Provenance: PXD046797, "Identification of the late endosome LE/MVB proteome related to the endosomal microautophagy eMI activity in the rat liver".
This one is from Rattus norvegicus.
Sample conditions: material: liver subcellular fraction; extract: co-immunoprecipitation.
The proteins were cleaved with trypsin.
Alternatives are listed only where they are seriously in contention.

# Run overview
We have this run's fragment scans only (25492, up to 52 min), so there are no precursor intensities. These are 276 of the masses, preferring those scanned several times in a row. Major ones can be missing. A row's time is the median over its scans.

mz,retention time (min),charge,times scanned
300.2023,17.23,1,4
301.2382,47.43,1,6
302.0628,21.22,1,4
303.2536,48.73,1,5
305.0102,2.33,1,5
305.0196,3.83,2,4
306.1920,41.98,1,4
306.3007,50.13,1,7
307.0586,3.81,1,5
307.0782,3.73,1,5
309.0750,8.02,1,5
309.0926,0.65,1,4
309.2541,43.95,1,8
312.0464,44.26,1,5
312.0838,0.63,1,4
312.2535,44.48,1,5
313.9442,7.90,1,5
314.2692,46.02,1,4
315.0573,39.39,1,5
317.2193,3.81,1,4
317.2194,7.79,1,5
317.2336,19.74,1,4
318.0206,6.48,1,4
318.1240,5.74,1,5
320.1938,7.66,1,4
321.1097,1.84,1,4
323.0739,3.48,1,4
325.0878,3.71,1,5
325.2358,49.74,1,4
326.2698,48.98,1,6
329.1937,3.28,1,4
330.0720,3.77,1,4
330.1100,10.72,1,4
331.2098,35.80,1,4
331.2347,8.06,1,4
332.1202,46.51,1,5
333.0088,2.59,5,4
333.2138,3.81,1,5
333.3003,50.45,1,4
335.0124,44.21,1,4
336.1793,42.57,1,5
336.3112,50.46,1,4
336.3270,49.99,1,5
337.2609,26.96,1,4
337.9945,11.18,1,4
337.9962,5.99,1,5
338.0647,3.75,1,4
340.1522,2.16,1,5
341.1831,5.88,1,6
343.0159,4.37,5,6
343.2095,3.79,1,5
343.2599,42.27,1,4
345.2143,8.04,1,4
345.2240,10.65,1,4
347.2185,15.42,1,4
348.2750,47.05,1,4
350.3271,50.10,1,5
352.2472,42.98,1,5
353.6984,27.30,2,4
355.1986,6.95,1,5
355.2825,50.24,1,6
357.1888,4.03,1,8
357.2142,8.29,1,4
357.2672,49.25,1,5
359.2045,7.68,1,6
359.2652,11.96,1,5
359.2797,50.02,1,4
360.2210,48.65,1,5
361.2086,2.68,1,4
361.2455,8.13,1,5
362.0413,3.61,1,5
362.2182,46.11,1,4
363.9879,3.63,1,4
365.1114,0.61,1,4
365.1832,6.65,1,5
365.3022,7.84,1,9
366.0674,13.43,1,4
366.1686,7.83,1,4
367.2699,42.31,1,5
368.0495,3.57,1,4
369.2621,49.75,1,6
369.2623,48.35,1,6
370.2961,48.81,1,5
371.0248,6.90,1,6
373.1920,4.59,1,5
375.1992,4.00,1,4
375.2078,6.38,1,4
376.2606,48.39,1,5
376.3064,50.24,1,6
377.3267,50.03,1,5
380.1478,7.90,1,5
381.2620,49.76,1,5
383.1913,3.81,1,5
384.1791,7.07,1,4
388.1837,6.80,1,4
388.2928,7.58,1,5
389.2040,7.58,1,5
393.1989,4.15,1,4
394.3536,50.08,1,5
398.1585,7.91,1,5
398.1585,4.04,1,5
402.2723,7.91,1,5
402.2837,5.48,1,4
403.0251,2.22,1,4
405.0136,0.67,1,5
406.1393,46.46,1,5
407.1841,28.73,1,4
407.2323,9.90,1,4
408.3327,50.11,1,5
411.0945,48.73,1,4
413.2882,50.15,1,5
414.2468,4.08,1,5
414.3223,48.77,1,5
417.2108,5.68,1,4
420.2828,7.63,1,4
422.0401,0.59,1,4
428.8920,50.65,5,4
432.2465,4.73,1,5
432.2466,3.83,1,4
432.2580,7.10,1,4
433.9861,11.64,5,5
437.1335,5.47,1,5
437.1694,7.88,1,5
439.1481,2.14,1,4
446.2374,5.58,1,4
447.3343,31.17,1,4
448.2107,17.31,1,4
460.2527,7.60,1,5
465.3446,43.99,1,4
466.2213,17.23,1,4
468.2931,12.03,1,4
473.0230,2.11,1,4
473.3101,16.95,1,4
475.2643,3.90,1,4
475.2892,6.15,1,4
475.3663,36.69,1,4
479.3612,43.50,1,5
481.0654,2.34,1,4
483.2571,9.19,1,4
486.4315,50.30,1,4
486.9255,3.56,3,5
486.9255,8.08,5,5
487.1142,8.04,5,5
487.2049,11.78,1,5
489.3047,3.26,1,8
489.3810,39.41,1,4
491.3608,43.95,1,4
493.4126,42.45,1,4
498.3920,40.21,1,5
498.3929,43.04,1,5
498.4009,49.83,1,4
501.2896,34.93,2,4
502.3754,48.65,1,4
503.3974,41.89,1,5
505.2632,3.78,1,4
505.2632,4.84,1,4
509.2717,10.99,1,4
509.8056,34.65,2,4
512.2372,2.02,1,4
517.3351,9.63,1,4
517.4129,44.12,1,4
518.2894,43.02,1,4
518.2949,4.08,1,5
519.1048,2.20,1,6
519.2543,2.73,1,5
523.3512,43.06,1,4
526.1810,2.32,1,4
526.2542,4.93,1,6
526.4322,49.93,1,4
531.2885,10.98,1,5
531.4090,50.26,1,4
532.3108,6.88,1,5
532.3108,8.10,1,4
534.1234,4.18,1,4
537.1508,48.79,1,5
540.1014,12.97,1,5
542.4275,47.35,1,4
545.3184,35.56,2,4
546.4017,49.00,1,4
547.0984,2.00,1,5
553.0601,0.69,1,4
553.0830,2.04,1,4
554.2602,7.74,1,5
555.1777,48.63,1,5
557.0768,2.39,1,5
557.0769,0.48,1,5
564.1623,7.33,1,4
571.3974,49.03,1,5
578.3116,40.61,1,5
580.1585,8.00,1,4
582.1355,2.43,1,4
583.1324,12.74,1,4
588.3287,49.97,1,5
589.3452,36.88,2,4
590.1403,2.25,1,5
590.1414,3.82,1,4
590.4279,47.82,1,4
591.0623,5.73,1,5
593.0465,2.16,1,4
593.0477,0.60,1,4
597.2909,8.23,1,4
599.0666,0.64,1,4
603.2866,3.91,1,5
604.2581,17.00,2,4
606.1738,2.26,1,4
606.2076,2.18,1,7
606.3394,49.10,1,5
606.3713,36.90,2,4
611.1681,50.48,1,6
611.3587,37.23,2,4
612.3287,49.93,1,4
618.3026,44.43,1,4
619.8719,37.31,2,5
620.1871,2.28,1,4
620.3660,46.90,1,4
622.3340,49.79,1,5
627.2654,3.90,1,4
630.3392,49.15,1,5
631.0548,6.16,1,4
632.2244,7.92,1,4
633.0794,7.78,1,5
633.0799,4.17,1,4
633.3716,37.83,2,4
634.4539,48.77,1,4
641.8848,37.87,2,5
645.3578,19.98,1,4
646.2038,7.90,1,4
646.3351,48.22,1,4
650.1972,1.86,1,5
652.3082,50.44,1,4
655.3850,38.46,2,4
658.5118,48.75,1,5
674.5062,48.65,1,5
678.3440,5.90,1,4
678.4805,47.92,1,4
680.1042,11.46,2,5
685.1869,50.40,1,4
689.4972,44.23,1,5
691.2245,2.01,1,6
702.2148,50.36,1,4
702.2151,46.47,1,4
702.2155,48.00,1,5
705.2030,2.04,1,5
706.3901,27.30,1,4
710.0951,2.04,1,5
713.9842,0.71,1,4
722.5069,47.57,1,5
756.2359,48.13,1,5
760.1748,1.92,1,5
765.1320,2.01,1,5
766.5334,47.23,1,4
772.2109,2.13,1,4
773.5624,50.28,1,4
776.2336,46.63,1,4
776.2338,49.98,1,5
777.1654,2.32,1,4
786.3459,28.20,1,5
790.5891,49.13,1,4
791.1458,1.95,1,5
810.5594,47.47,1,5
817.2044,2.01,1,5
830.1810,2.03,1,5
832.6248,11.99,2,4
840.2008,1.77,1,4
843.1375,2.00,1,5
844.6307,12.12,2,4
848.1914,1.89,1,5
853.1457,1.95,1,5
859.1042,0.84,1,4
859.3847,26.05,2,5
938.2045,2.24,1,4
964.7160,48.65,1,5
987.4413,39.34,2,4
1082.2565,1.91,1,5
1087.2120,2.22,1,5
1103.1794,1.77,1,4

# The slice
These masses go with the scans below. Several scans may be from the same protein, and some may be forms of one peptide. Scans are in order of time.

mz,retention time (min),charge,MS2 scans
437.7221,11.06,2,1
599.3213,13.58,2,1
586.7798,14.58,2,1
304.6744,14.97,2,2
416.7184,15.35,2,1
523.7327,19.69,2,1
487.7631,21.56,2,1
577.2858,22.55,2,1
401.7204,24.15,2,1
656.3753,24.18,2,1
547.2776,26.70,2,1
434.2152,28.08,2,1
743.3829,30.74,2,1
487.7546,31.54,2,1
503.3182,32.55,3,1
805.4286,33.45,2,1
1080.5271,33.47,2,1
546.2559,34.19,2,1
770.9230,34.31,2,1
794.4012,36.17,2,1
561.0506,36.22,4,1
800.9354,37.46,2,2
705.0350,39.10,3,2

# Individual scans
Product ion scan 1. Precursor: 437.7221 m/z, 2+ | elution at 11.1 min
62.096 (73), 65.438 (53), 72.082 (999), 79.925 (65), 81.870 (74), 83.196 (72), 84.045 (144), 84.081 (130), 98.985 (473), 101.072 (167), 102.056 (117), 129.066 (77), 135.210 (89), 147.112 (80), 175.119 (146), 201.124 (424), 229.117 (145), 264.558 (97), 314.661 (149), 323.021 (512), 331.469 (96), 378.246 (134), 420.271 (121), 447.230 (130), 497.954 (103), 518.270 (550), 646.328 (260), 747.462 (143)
First choice: VEQANSAR
Estimated confidence: probable
Labelled peaks:
72.08,Imm-V
84.05,Imm-E-H2O
101.07,Imm-Q
102.06,Imm-E
175.12,y1
201.12,a2
229.12,b2
314.66,y6-H2O^2
447.23,y4
518.27,y5
646.33,y6

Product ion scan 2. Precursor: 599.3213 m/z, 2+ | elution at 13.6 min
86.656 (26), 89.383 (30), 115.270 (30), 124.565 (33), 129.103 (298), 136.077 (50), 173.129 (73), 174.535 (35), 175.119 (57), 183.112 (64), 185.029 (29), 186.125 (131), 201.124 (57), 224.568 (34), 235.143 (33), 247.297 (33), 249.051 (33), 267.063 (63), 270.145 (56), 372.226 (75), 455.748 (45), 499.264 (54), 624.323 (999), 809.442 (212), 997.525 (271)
First choice: VTSTGKPGHASR
Estimated confidence: probable
Labelled peaks:
173.13,a2
175.12,y1
183.11,b2-H2O
186.13,int GK
201.12,b2
270.15,b3-H2O
455.75,y9^2
499.26,y10^2
624.32,y6
809.44,y8
997.53,y10

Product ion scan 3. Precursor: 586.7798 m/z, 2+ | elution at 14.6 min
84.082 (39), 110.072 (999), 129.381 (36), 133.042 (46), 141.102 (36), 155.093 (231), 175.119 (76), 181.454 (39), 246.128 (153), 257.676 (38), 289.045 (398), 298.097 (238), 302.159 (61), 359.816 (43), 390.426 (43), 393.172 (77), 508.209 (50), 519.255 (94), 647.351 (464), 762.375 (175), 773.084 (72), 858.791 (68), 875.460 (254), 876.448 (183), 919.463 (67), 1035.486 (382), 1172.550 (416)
First choice: HC(+57.02)IDKSQER
Estimated confidence: confident
Labelled peaks:
84.08,Imm-K-NH3
110.07,Imm-H
133.04,Imm-C(cam)
175.12,y1
298.10,b2
393.17,b3-H2O
519.26,y4
647.35,y5
762.38,y6
875.46,y7
1035.49,y8
1172.55,parent

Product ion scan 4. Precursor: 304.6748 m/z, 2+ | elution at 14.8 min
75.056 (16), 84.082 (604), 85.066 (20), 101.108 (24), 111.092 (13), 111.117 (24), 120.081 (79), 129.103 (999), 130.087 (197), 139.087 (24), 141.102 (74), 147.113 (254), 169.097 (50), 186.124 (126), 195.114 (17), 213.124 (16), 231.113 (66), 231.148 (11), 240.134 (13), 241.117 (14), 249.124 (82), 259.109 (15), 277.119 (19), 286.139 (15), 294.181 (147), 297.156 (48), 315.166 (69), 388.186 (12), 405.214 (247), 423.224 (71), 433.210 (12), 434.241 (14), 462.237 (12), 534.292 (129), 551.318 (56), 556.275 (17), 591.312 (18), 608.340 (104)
First choice: unassigned

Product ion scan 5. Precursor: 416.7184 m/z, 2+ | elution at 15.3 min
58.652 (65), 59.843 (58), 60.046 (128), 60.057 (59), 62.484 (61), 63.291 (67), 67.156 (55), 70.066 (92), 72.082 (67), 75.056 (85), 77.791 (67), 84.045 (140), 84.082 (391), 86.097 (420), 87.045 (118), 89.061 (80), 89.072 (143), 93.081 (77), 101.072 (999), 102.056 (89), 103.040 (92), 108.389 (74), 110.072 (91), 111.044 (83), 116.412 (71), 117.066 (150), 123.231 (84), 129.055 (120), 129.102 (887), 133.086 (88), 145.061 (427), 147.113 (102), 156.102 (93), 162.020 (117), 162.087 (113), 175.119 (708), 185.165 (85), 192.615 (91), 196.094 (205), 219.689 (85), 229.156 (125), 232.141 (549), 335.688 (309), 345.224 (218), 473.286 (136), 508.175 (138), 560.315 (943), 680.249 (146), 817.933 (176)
First choice: SGQSQLGR
Estimated confidence: confident
Labelled peaks:
60.05,a1
84.05,Imm-Q-NH3
86.10,Imm-L/I
101.07,Imm-Q
117.07,a2
145.06,b2
175.12,y1
232.14,y2
335.69,y6-H2O^2
345.22,y3
473.29,y4
560.32,y5

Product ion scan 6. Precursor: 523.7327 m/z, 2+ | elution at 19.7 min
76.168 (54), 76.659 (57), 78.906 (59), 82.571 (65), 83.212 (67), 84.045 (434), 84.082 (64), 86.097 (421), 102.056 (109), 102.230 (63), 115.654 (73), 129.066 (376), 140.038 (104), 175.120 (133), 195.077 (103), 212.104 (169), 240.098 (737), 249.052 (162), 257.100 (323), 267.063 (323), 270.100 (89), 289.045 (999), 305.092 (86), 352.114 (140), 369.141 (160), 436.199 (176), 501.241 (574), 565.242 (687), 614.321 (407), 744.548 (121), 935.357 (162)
First choice: (-17.03)-QQEIEM(+15.99)NR
Estimated confidence: confident
Labelled peaks:
84.05,a1
86.10,Imm-L/I
102.06,Imm-E
175.12,y1
212.10,a2
240.10,b2
352.11,b3-NH3
369.14,b3
436.20,y3
501.24,y4-CH4SO
565.24,y4

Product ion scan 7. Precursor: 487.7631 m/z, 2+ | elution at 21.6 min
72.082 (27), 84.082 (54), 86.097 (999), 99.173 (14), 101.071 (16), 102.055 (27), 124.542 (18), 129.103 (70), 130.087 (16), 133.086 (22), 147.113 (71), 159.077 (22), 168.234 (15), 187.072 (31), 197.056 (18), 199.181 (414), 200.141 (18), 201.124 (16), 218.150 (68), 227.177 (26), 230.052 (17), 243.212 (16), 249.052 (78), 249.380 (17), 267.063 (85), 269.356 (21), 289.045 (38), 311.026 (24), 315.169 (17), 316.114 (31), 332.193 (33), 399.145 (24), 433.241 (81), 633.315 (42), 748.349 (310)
First choice: LIDAETNAK
Estimated confidence: confident
Labelled peaks:
84.08,Imm-K-NH3
86.10,Imm-L/I
102.06,Imm-E
129.10,y1-H2O
130.09,y1-NH3
147.11,y1
159.08,int DA-CO
187.07,int DA
199.18,a2
200.14,y2-H2O
201.12,y2-NH3
218.15,y2
227.18,b2
315.17,y3-NH3
316.11,int DAE
332.19,y3
433.24,y4
633.32,y6
748.35,y7

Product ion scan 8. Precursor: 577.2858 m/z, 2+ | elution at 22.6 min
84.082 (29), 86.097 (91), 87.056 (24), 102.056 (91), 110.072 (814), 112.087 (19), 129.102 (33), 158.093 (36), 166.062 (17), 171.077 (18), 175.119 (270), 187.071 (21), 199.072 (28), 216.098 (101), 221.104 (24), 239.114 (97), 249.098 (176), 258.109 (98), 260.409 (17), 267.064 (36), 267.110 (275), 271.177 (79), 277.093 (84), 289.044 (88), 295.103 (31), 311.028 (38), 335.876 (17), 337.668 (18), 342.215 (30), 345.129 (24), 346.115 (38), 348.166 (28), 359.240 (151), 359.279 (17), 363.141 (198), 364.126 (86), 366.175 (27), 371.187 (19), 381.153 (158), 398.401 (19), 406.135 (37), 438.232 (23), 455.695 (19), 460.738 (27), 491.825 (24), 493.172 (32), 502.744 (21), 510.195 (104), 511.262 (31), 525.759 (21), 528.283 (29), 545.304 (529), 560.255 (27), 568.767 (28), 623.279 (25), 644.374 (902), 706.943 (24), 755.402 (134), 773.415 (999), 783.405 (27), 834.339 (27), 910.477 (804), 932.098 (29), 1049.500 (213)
First choice: NEHEVGEAIR
Estimated confidence: confident
Labelled peaks:
86.10,Imm-L/I
87.06,a1
102.06,Imm-E
110.07,Imm-H
112.09,Imm-R-NH3
158.09,y1-NH3
175.12,y1
187.07,int GE
216.10,a2
239.11,int EH-CO
249.10,int EH-H2O
258.11,int GEA
267.11,int EH
271.18,y2-NH3
342.22,y3-NH3
348.17,int HEV-H2O
359.24,y3
363.14,b3-H2O
364.13,b3-NH3
366.18,int HEV
381.15,b3
493.17,b4-NH3
510.20,b4
511.26,y9-H2O^2
528.28,y5-NH3
545.30,y5
568.77,parent-NH3^2
644.37,y6
755.40,y7-H2O
773.42,y7
910.48,y8

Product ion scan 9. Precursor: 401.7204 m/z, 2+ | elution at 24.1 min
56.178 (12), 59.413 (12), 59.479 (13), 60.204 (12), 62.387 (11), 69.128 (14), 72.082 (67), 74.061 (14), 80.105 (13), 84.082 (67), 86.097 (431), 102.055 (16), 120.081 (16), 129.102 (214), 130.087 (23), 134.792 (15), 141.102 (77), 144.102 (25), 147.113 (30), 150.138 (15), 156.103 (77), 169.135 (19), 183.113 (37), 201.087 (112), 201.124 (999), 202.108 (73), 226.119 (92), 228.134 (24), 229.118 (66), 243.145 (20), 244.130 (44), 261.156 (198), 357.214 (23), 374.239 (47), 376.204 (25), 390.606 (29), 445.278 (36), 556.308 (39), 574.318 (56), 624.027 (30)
First choice: DIEALNK
Estimated confidence: confident
Labelled peaks:
84.08,Imm-K-NH3
86.10,Imm-L/I
102.06,Imm-E
129.10,y1-H2O
130.09,y1-NH3
147.11,y1
201.09,int EA
201.12,a2
228.13,int LN
229.12,b2
243.15,y2-H2O
244.13,y2-NH3
261.16,y2
357.21,y3-NH3
374.24,y3
445.28,y4
556.31,y5-H2O
574.32,y5

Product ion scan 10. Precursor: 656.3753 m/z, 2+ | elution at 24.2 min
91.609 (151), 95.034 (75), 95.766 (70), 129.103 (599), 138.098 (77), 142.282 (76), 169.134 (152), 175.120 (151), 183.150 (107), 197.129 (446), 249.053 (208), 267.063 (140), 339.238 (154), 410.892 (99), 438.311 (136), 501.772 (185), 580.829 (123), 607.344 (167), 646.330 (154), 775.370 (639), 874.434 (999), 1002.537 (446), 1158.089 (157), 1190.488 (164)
First choice: VPLKVEQANSAR
Estimated confidence: confident
Labelled peaks:
169.13,a2
175.12,y1
197.13,b2
339.24,int PLK
438.31,b4
501.77,y9^2
646.33,y6
775.37,y7
874.43,y8
1002.54,y9

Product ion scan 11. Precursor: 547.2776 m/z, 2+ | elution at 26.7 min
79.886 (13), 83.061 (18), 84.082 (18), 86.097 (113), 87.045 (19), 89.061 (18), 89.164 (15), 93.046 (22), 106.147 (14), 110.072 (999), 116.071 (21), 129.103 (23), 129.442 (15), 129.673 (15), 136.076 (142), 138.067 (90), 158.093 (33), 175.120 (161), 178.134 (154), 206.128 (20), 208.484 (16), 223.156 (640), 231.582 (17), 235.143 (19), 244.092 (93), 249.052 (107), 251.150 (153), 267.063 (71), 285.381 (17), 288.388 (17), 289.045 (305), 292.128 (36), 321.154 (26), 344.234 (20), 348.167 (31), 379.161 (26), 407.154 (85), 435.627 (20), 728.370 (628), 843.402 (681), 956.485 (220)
First choice: HIDGAYVYR
Estimated confidence: confident
Labelled peaks:
86.10,Imm-L/I
110.07,Imm-H
136.08,Imm-Y
158.09,y1-NH3
175.12,y1
223.16,a2
244.09,int DGA
251.15,b2
292.13,int GAY
321.15,y2-NH3
348.17,b3-H2O
407.15,int DGAY
728.37,y6
843.40,y7
956.49,y8

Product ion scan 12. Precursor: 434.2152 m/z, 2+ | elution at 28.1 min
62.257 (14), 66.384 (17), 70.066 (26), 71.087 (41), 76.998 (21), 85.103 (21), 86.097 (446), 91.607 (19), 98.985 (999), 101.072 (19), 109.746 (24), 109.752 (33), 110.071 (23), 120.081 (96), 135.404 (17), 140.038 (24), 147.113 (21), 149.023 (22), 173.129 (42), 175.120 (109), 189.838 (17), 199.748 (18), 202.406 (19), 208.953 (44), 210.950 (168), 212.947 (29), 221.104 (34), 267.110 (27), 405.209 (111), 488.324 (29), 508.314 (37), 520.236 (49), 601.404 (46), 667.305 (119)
First choice: LSFDTER
Estimated confidence: probable
Labelled peaks:
86.10,Imm-L/I
120.08,Imm-F
173.13,a2
175.12,y1
405.21,y3
520.24,y4
667.31,y5

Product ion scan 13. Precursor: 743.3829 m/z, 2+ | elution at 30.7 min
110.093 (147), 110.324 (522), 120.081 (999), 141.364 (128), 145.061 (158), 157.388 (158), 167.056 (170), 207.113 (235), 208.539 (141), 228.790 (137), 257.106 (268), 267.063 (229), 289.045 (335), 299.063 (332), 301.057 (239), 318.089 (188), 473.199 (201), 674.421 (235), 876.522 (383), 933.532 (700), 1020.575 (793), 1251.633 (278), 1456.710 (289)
First choice: FSGSSSGTTATLTIR
Estimated confidence: probable
Labelled peaks:
120.08,Imm-F
145.06,int SG
207.11,a2
674.42,y6
876.52,y8
933.53,y9
1020.58,y10
1251.63,y13

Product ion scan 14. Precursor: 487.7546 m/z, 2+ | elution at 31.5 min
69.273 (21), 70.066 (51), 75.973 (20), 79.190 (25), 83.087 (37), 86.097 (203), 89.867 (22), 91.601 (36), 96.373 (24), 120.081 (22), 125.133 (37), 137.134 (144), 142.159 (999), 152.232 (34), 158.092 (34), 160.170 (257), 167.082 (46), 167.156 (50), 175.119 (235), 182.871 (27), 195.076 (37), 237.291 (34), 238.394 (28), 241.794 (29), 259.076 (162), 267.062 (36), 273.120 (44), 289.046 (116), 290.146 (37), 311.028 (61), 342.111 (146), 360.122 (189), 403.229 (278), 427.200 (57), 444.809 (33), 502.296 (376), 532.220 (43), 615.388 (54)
First choice: (-17.03)-QM(+15.99)TLVLDR
Estimated confidence: confident
Labelled peaks:
86.10,Imm-L/I
158.09,y1-NH3
175.12,y1
195.08,b2-CH4SO
259.08,b2
273.12,y2-NH3
290.15,y2
342.11,b3-H2O
360.12,b3
403.23,y3
502.30,y4
615.39,y5

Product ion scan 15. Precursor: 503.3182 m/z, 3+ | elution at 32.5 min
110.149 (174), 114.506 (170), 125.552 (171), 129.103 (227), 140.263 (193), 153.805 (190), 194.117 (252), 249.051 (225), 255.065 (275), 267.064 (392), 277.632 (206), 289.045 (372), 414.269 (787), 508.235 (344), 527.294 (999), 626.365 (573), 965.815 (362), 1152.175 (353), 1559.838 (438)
First choice: RQLEVILNKPGLK
Estimated confidence: probable
Labelled peaks:
129.10,y1-H2O
414.27,y4
527.29,b4
626.37,b5

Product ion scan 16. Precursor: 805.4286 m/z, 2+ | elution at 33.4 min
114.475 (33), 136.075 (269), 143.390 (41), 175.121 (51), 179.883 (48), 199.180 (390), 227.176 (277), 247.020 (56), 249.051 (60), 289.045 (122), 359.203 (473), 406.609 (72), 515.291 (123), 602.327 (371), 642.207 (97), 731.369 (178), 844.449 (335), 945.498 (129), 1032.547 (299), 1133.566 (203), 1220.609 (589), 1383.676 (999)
First choice: LIYSTSTLESGVPSR
Estimated confidence: confident
Labelled peaks:
136.08,Imm-Y
175.12,y1
199.18,a2
227.18,b2
359.20,y3
515.29,y5
602.33,y6
731.37,y7
844.45,y8
945.50,y9
1133.57,y11
1220.61,y12
1383.68,y13

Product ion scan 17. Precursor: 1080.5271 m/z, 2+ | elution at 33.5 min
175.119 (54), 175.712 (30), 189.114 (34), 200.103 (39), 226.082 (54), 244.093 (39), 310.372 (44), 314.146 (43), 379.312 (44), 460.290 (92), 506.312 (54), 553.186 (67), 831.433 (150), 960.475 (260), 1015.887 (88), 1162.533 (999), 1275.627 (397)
First choice: IAQNESELISDEAQGDTALR
Estimated confidence: probable
Labelled peaks:
175.12,y1
200.10,int AQ
226.08,int NE-H2O
244.09,int NE
314.15,int AQN
460.29,y4
831.43,y8
960.48,y9
1162.53,y11
1275.63,y12

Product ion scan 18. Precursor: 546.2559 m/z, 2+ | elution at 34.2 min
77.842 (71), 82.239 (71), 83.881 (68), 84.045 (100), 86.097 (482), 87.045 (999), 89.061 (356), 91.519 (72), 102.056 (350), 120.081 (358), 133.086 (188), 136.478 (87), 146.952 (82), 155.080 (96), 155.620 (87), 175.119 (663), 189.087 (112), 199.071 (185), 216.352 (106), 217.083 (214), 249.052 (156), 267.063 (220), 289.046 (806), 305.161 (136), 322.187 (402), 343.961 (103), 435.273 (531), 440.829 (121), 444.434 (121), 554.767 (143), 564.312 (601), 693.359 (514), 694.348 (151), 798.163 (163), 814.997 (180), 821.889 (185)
First choice: (-17.03)-QASEEELFR
Estimated confidence: confident
Labelled peaks:
84.05,a1
86.10,Imm-L/I
102.06,Imm-E
120.08,Imm-F
155.08,a2
175.12,y1
189.09,int SE-CO
199.07,int SE-H2O
217.08,int SE
305.16,y2-NH3
322.19,y2
435.27,y3
564.31,y4
693.36,y5

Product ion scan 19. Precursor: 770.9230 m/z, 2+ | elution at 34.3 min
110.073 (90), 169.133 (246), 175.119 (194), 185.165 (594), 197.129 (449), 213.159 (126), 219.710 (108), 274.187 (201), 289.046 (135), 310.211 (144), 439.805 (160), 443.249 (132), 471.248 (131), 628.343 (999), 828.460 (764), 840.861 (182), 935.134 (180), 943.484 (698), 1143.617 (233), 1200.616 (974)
First choice: VIQGSLDSLPQEVR
Estimated confidence: confident
Labelled peaks:
175.12,y1
185.17,a2
213.16,b2
274.19,y2
628.34,y5
828.46,y7
943.48,y8
1143.62,y10
1200.62,y11

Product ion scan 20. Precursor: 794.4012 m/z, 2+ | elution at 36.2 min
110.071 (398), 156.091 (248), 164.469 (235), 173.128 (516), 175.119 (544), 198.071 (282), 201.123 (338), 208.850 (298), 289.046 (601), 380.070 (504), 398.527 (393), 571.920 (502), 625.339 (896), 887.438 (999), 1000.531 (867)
First choice: TVYSHLFDHVVDR
Estimated confidence: probable
Labelled peaks:
110.07,Imm-H
173.13,a2
175.12,y1
201.12,b2
625.34,y5
887.44,y7
1000.53,y8

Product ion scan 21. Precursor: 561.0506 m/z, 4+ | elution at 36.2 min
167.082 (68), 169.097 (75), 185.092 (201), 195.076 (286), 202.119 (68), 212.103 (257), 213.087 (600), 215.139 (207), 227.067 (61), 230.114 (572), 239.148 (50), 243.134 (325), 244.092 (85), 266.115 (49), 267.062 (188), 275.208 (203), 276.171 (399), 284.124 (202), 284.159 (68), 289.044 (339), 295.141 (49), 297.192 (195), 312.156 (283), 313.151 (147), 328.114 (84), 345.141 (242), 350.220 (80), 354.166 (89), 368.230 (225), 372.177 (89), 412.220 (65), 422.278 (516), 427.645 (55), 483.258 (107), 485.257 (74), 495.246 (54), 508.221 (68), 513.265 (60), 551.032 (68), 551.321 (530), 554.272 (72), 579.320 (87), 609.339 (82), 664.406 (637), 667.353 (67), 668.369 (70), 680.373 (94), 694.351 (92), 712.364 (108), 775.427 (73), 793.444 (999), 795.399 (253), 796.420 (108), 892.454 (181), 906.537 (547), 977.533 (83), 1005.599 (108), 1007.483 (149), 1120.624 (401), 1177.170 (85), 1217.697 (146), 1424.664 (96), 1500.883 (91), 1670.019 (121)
First choice: TQDPAKAPNTPDVLEIEFKK
Estimated confidence: confident
Labelled peaks:
169.10,int PA
202.12,a2
212.10,b2-H2O
213.09,b2-NH3
215.14,int LE-CO
230.11,b2
243.13,int LE
244.09,int QD
275.21,y2
276.17,int FK
284.12,int DPA
295.14,int PNT-H2O
297.19,int PAK
312.16,b6-H2O^2
313.15,int PNT
328.11,b3-NH3
345.14,b3
354.17,int EIE-H2O
368.23,int PAKA
372.18,int EIE
412.22,int DPAK
422.28,y3
551.32,y4
609.34,y10^2
664.41,y5
694.35,b7-H2O
712.36,b7
775.43,y6-H2O
793.44,y6
906.54,y7
1005.60,y8
1007.48,b10-NH3
1120.62,y9
1217.70,y10

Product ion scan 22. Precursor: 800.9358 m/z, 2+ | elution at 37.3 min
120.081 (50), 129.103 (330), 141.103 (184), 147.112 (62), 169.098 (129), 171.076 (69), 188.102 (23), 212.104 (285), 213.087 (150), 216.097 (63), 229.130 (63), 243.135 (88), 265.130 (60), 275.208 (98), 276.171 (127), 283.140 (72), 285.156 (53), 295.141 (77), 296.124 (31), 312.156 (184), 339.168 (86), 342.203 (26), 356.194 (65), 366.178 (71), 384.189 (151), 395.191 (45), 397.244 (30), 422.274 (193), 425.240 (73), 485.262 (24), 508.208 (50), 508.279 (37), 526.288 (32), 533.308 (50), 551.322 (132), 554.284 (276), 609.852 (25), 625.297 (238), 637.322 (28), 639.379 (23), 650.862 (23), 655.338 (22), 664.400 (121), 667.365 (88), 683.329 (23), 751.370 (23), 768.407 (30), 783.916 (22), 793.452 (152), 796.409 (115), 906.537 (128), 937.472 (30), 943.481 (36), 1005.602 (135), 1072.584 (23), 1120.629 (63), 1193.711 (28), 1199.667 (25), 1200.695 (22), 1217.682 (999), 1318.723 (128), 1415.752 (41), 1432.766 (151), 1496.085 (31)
Against scan 21, the neutral mass is about 640.32 Da lighter. Recurring here: scan 21's y3, y4, y5, y6, y7, y8, y9 and y10.
First choice: APNTPDVLEIEFKK
Estimated confidence: confident
Labelled peaks:
120.08,Imm-F
129.10,y1-H2O
141.10,a2
147.11,y1
169.10,b2
188.10,int NT-CO
212.10,int PN
213.09,int PD
216.10,int NT
243.14,int LE
265.13,b3-H2O
275.21,y2
276.17,int FK
283.14,b3
312.16,int PDV
342.20,int VLE
356.19,a4
366.18,b4-H2O
384.19,b4
422.27,y3
425.24,int PDVL
485.26,int LEIE
533.31,y4-H2O
551.32,y4
554.28,int PDVLE
650.86,y11-H2O^2
664.40,y5
667.37,int PDVLEI
793.45,y6
906.54,y7
937.47,b9
1005.60,y8
1120.63,y9
1199.67,y10-H2O
1217.68,y10
1318.72,y11
1415.75,y12-NH3
1432.77,y12

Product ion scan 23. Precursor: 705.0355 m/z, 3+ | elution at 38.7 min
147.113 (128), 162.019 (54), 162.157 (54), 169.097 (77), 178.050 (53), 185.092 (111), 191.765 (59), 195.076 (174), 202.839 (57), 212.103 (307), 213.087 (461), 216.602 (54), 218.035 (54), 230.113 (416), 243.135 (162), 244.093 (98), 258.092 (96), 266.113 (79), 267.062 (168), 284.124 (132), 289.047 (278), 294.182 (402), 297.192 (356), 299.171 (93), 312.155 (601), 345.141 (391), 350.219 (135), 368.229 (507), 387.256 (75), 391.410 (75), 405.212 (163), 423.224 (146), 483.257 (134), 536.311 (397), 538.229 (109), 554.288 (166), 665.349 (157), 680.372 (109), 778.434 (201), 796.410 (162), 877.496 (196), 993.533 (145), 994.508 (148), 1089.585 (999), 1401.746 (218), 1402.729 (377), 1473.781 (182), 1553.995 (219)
Compared with scan 21, this peptide measures about 128.09 Da lighter. Shared peaks include scan 21's b2 and b3. Moved by the same mass: that scan's y3 to 294.18 (y2 here), y4 to 423.22 (y3 here), y5 to 536.31 (y4 here), y6 to 665.35 (y5 here), y7 to 778.43 (y6 here).
First choice: TQDPAKAPNTPDVLEIEFK
Estimated confidence: confident
Labelled peaks:
147.11,y1
169.10,int PA
212.10,b2-H2O
213.09,b2-NH3
230.11,b2
243.14,int LE
244.09,int QD
284.12,int DPA
294.18,y2
297.19,int PAK
312.16,int PDV
345.14,b3
368.23,int PAKA
405.21,b8^2
423.22,y3
536.31,y4
665.35,y5
778.43,y6
877.50,y7
1089.59,y9
1401.75,y12

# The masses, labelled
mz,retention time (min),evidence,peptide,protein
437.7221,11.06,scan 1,VEQANSAR,Myo6
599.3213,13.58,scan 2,VTSTGKPGHASR,Acy1a
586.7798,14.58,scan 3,HC(+57.02)IDKSQER,Ass1
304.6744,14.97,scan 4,unassigned,-
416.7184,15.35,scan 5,SGQSQLGR,Pck1
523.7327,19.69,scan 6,(-17.03)-QQEIEM(+15.99)NR,Myo6
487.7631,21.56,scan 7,LIDAETNAK,Tkfc
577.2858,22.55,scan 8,NEHEVGEAIR,Akr1d1
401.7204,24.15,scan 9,DIEALNK,Akr1d1
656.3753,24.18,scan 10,VPLKVEQANSAR,Myo6
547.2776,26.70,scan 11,HIDGAYVYR,Akr1d1
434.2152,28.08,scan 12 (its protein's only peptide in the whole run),LSFDTER,5-hydroxyisourate hydrolase (A6HXK1) (rests on one peptide)
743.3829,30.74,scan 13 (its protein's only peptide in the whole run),FSGSSSGTTATLTIR,RCG36607 (A6JSE0) (rests on one peptide)
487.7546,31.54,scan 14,(-17.03)-QM(+15.99)TLVLDR,Tkfc
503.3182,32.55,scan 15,RQLEVILNKPGLK,Akr1d1
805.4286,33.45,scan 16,LIYSTSTLESGVPSR,Ig-like domain-containing protein (A0ABK0LI92)
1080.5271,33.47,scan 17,IAQNESELISDEAQGDTALR,Myo6
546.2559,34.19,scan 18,(-17.03)-QASEEELFR,Amdhd1
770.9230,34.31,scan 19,VIQGSLDSLPQEVR,Pck1
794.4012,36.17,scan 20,TVYSHLFDHVVDR,Myo6
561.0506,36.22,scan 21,TQDPAKAPNTPDVLEIEFKK,Ass1
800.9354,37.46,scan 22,APNTPDVLEIEFKK,Ass1
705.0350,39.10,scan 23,TQDPAKAPNTPDVLEIEFK,Ass1

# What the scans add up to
- Scans 1, 6, 10, 17 and 20: 5 peptides of Unconventional myosin-VI (Myo6, D4A5I9). These scans cover residues 409-420, 426-438, 1016-1035 and 1159-1166 of its 1285 residues.
- Scans 3, 21, 22 and 23: 4 peptides of Argininosuccinate synthase (Ass1, P09034). These scans cover residues 210-229 and 336-344 of its 412 residues.
- Scans 5 and 19: 2 peptides of Phosphoenolpyruvate carboxykinase, cytosolic [GTP] (Pck1, P07379). These scans cover residues 15-28 and 108-115 of its 622 residues.
- Scans 7 and 14: 2 peptides of Triokinase/FMN cyclase (Tkfc, Q4KLZ6). These scans cover residues 326-334 and 373-380 of its 578 residues.
- Scans 8, 9, 11 and 15: 4 peptides of Aldo-keto reductase family 1 member D1 (Akr1d1, P31210). These scans cover residues 50-68, 173-185 and 298-304 of its 326 residues.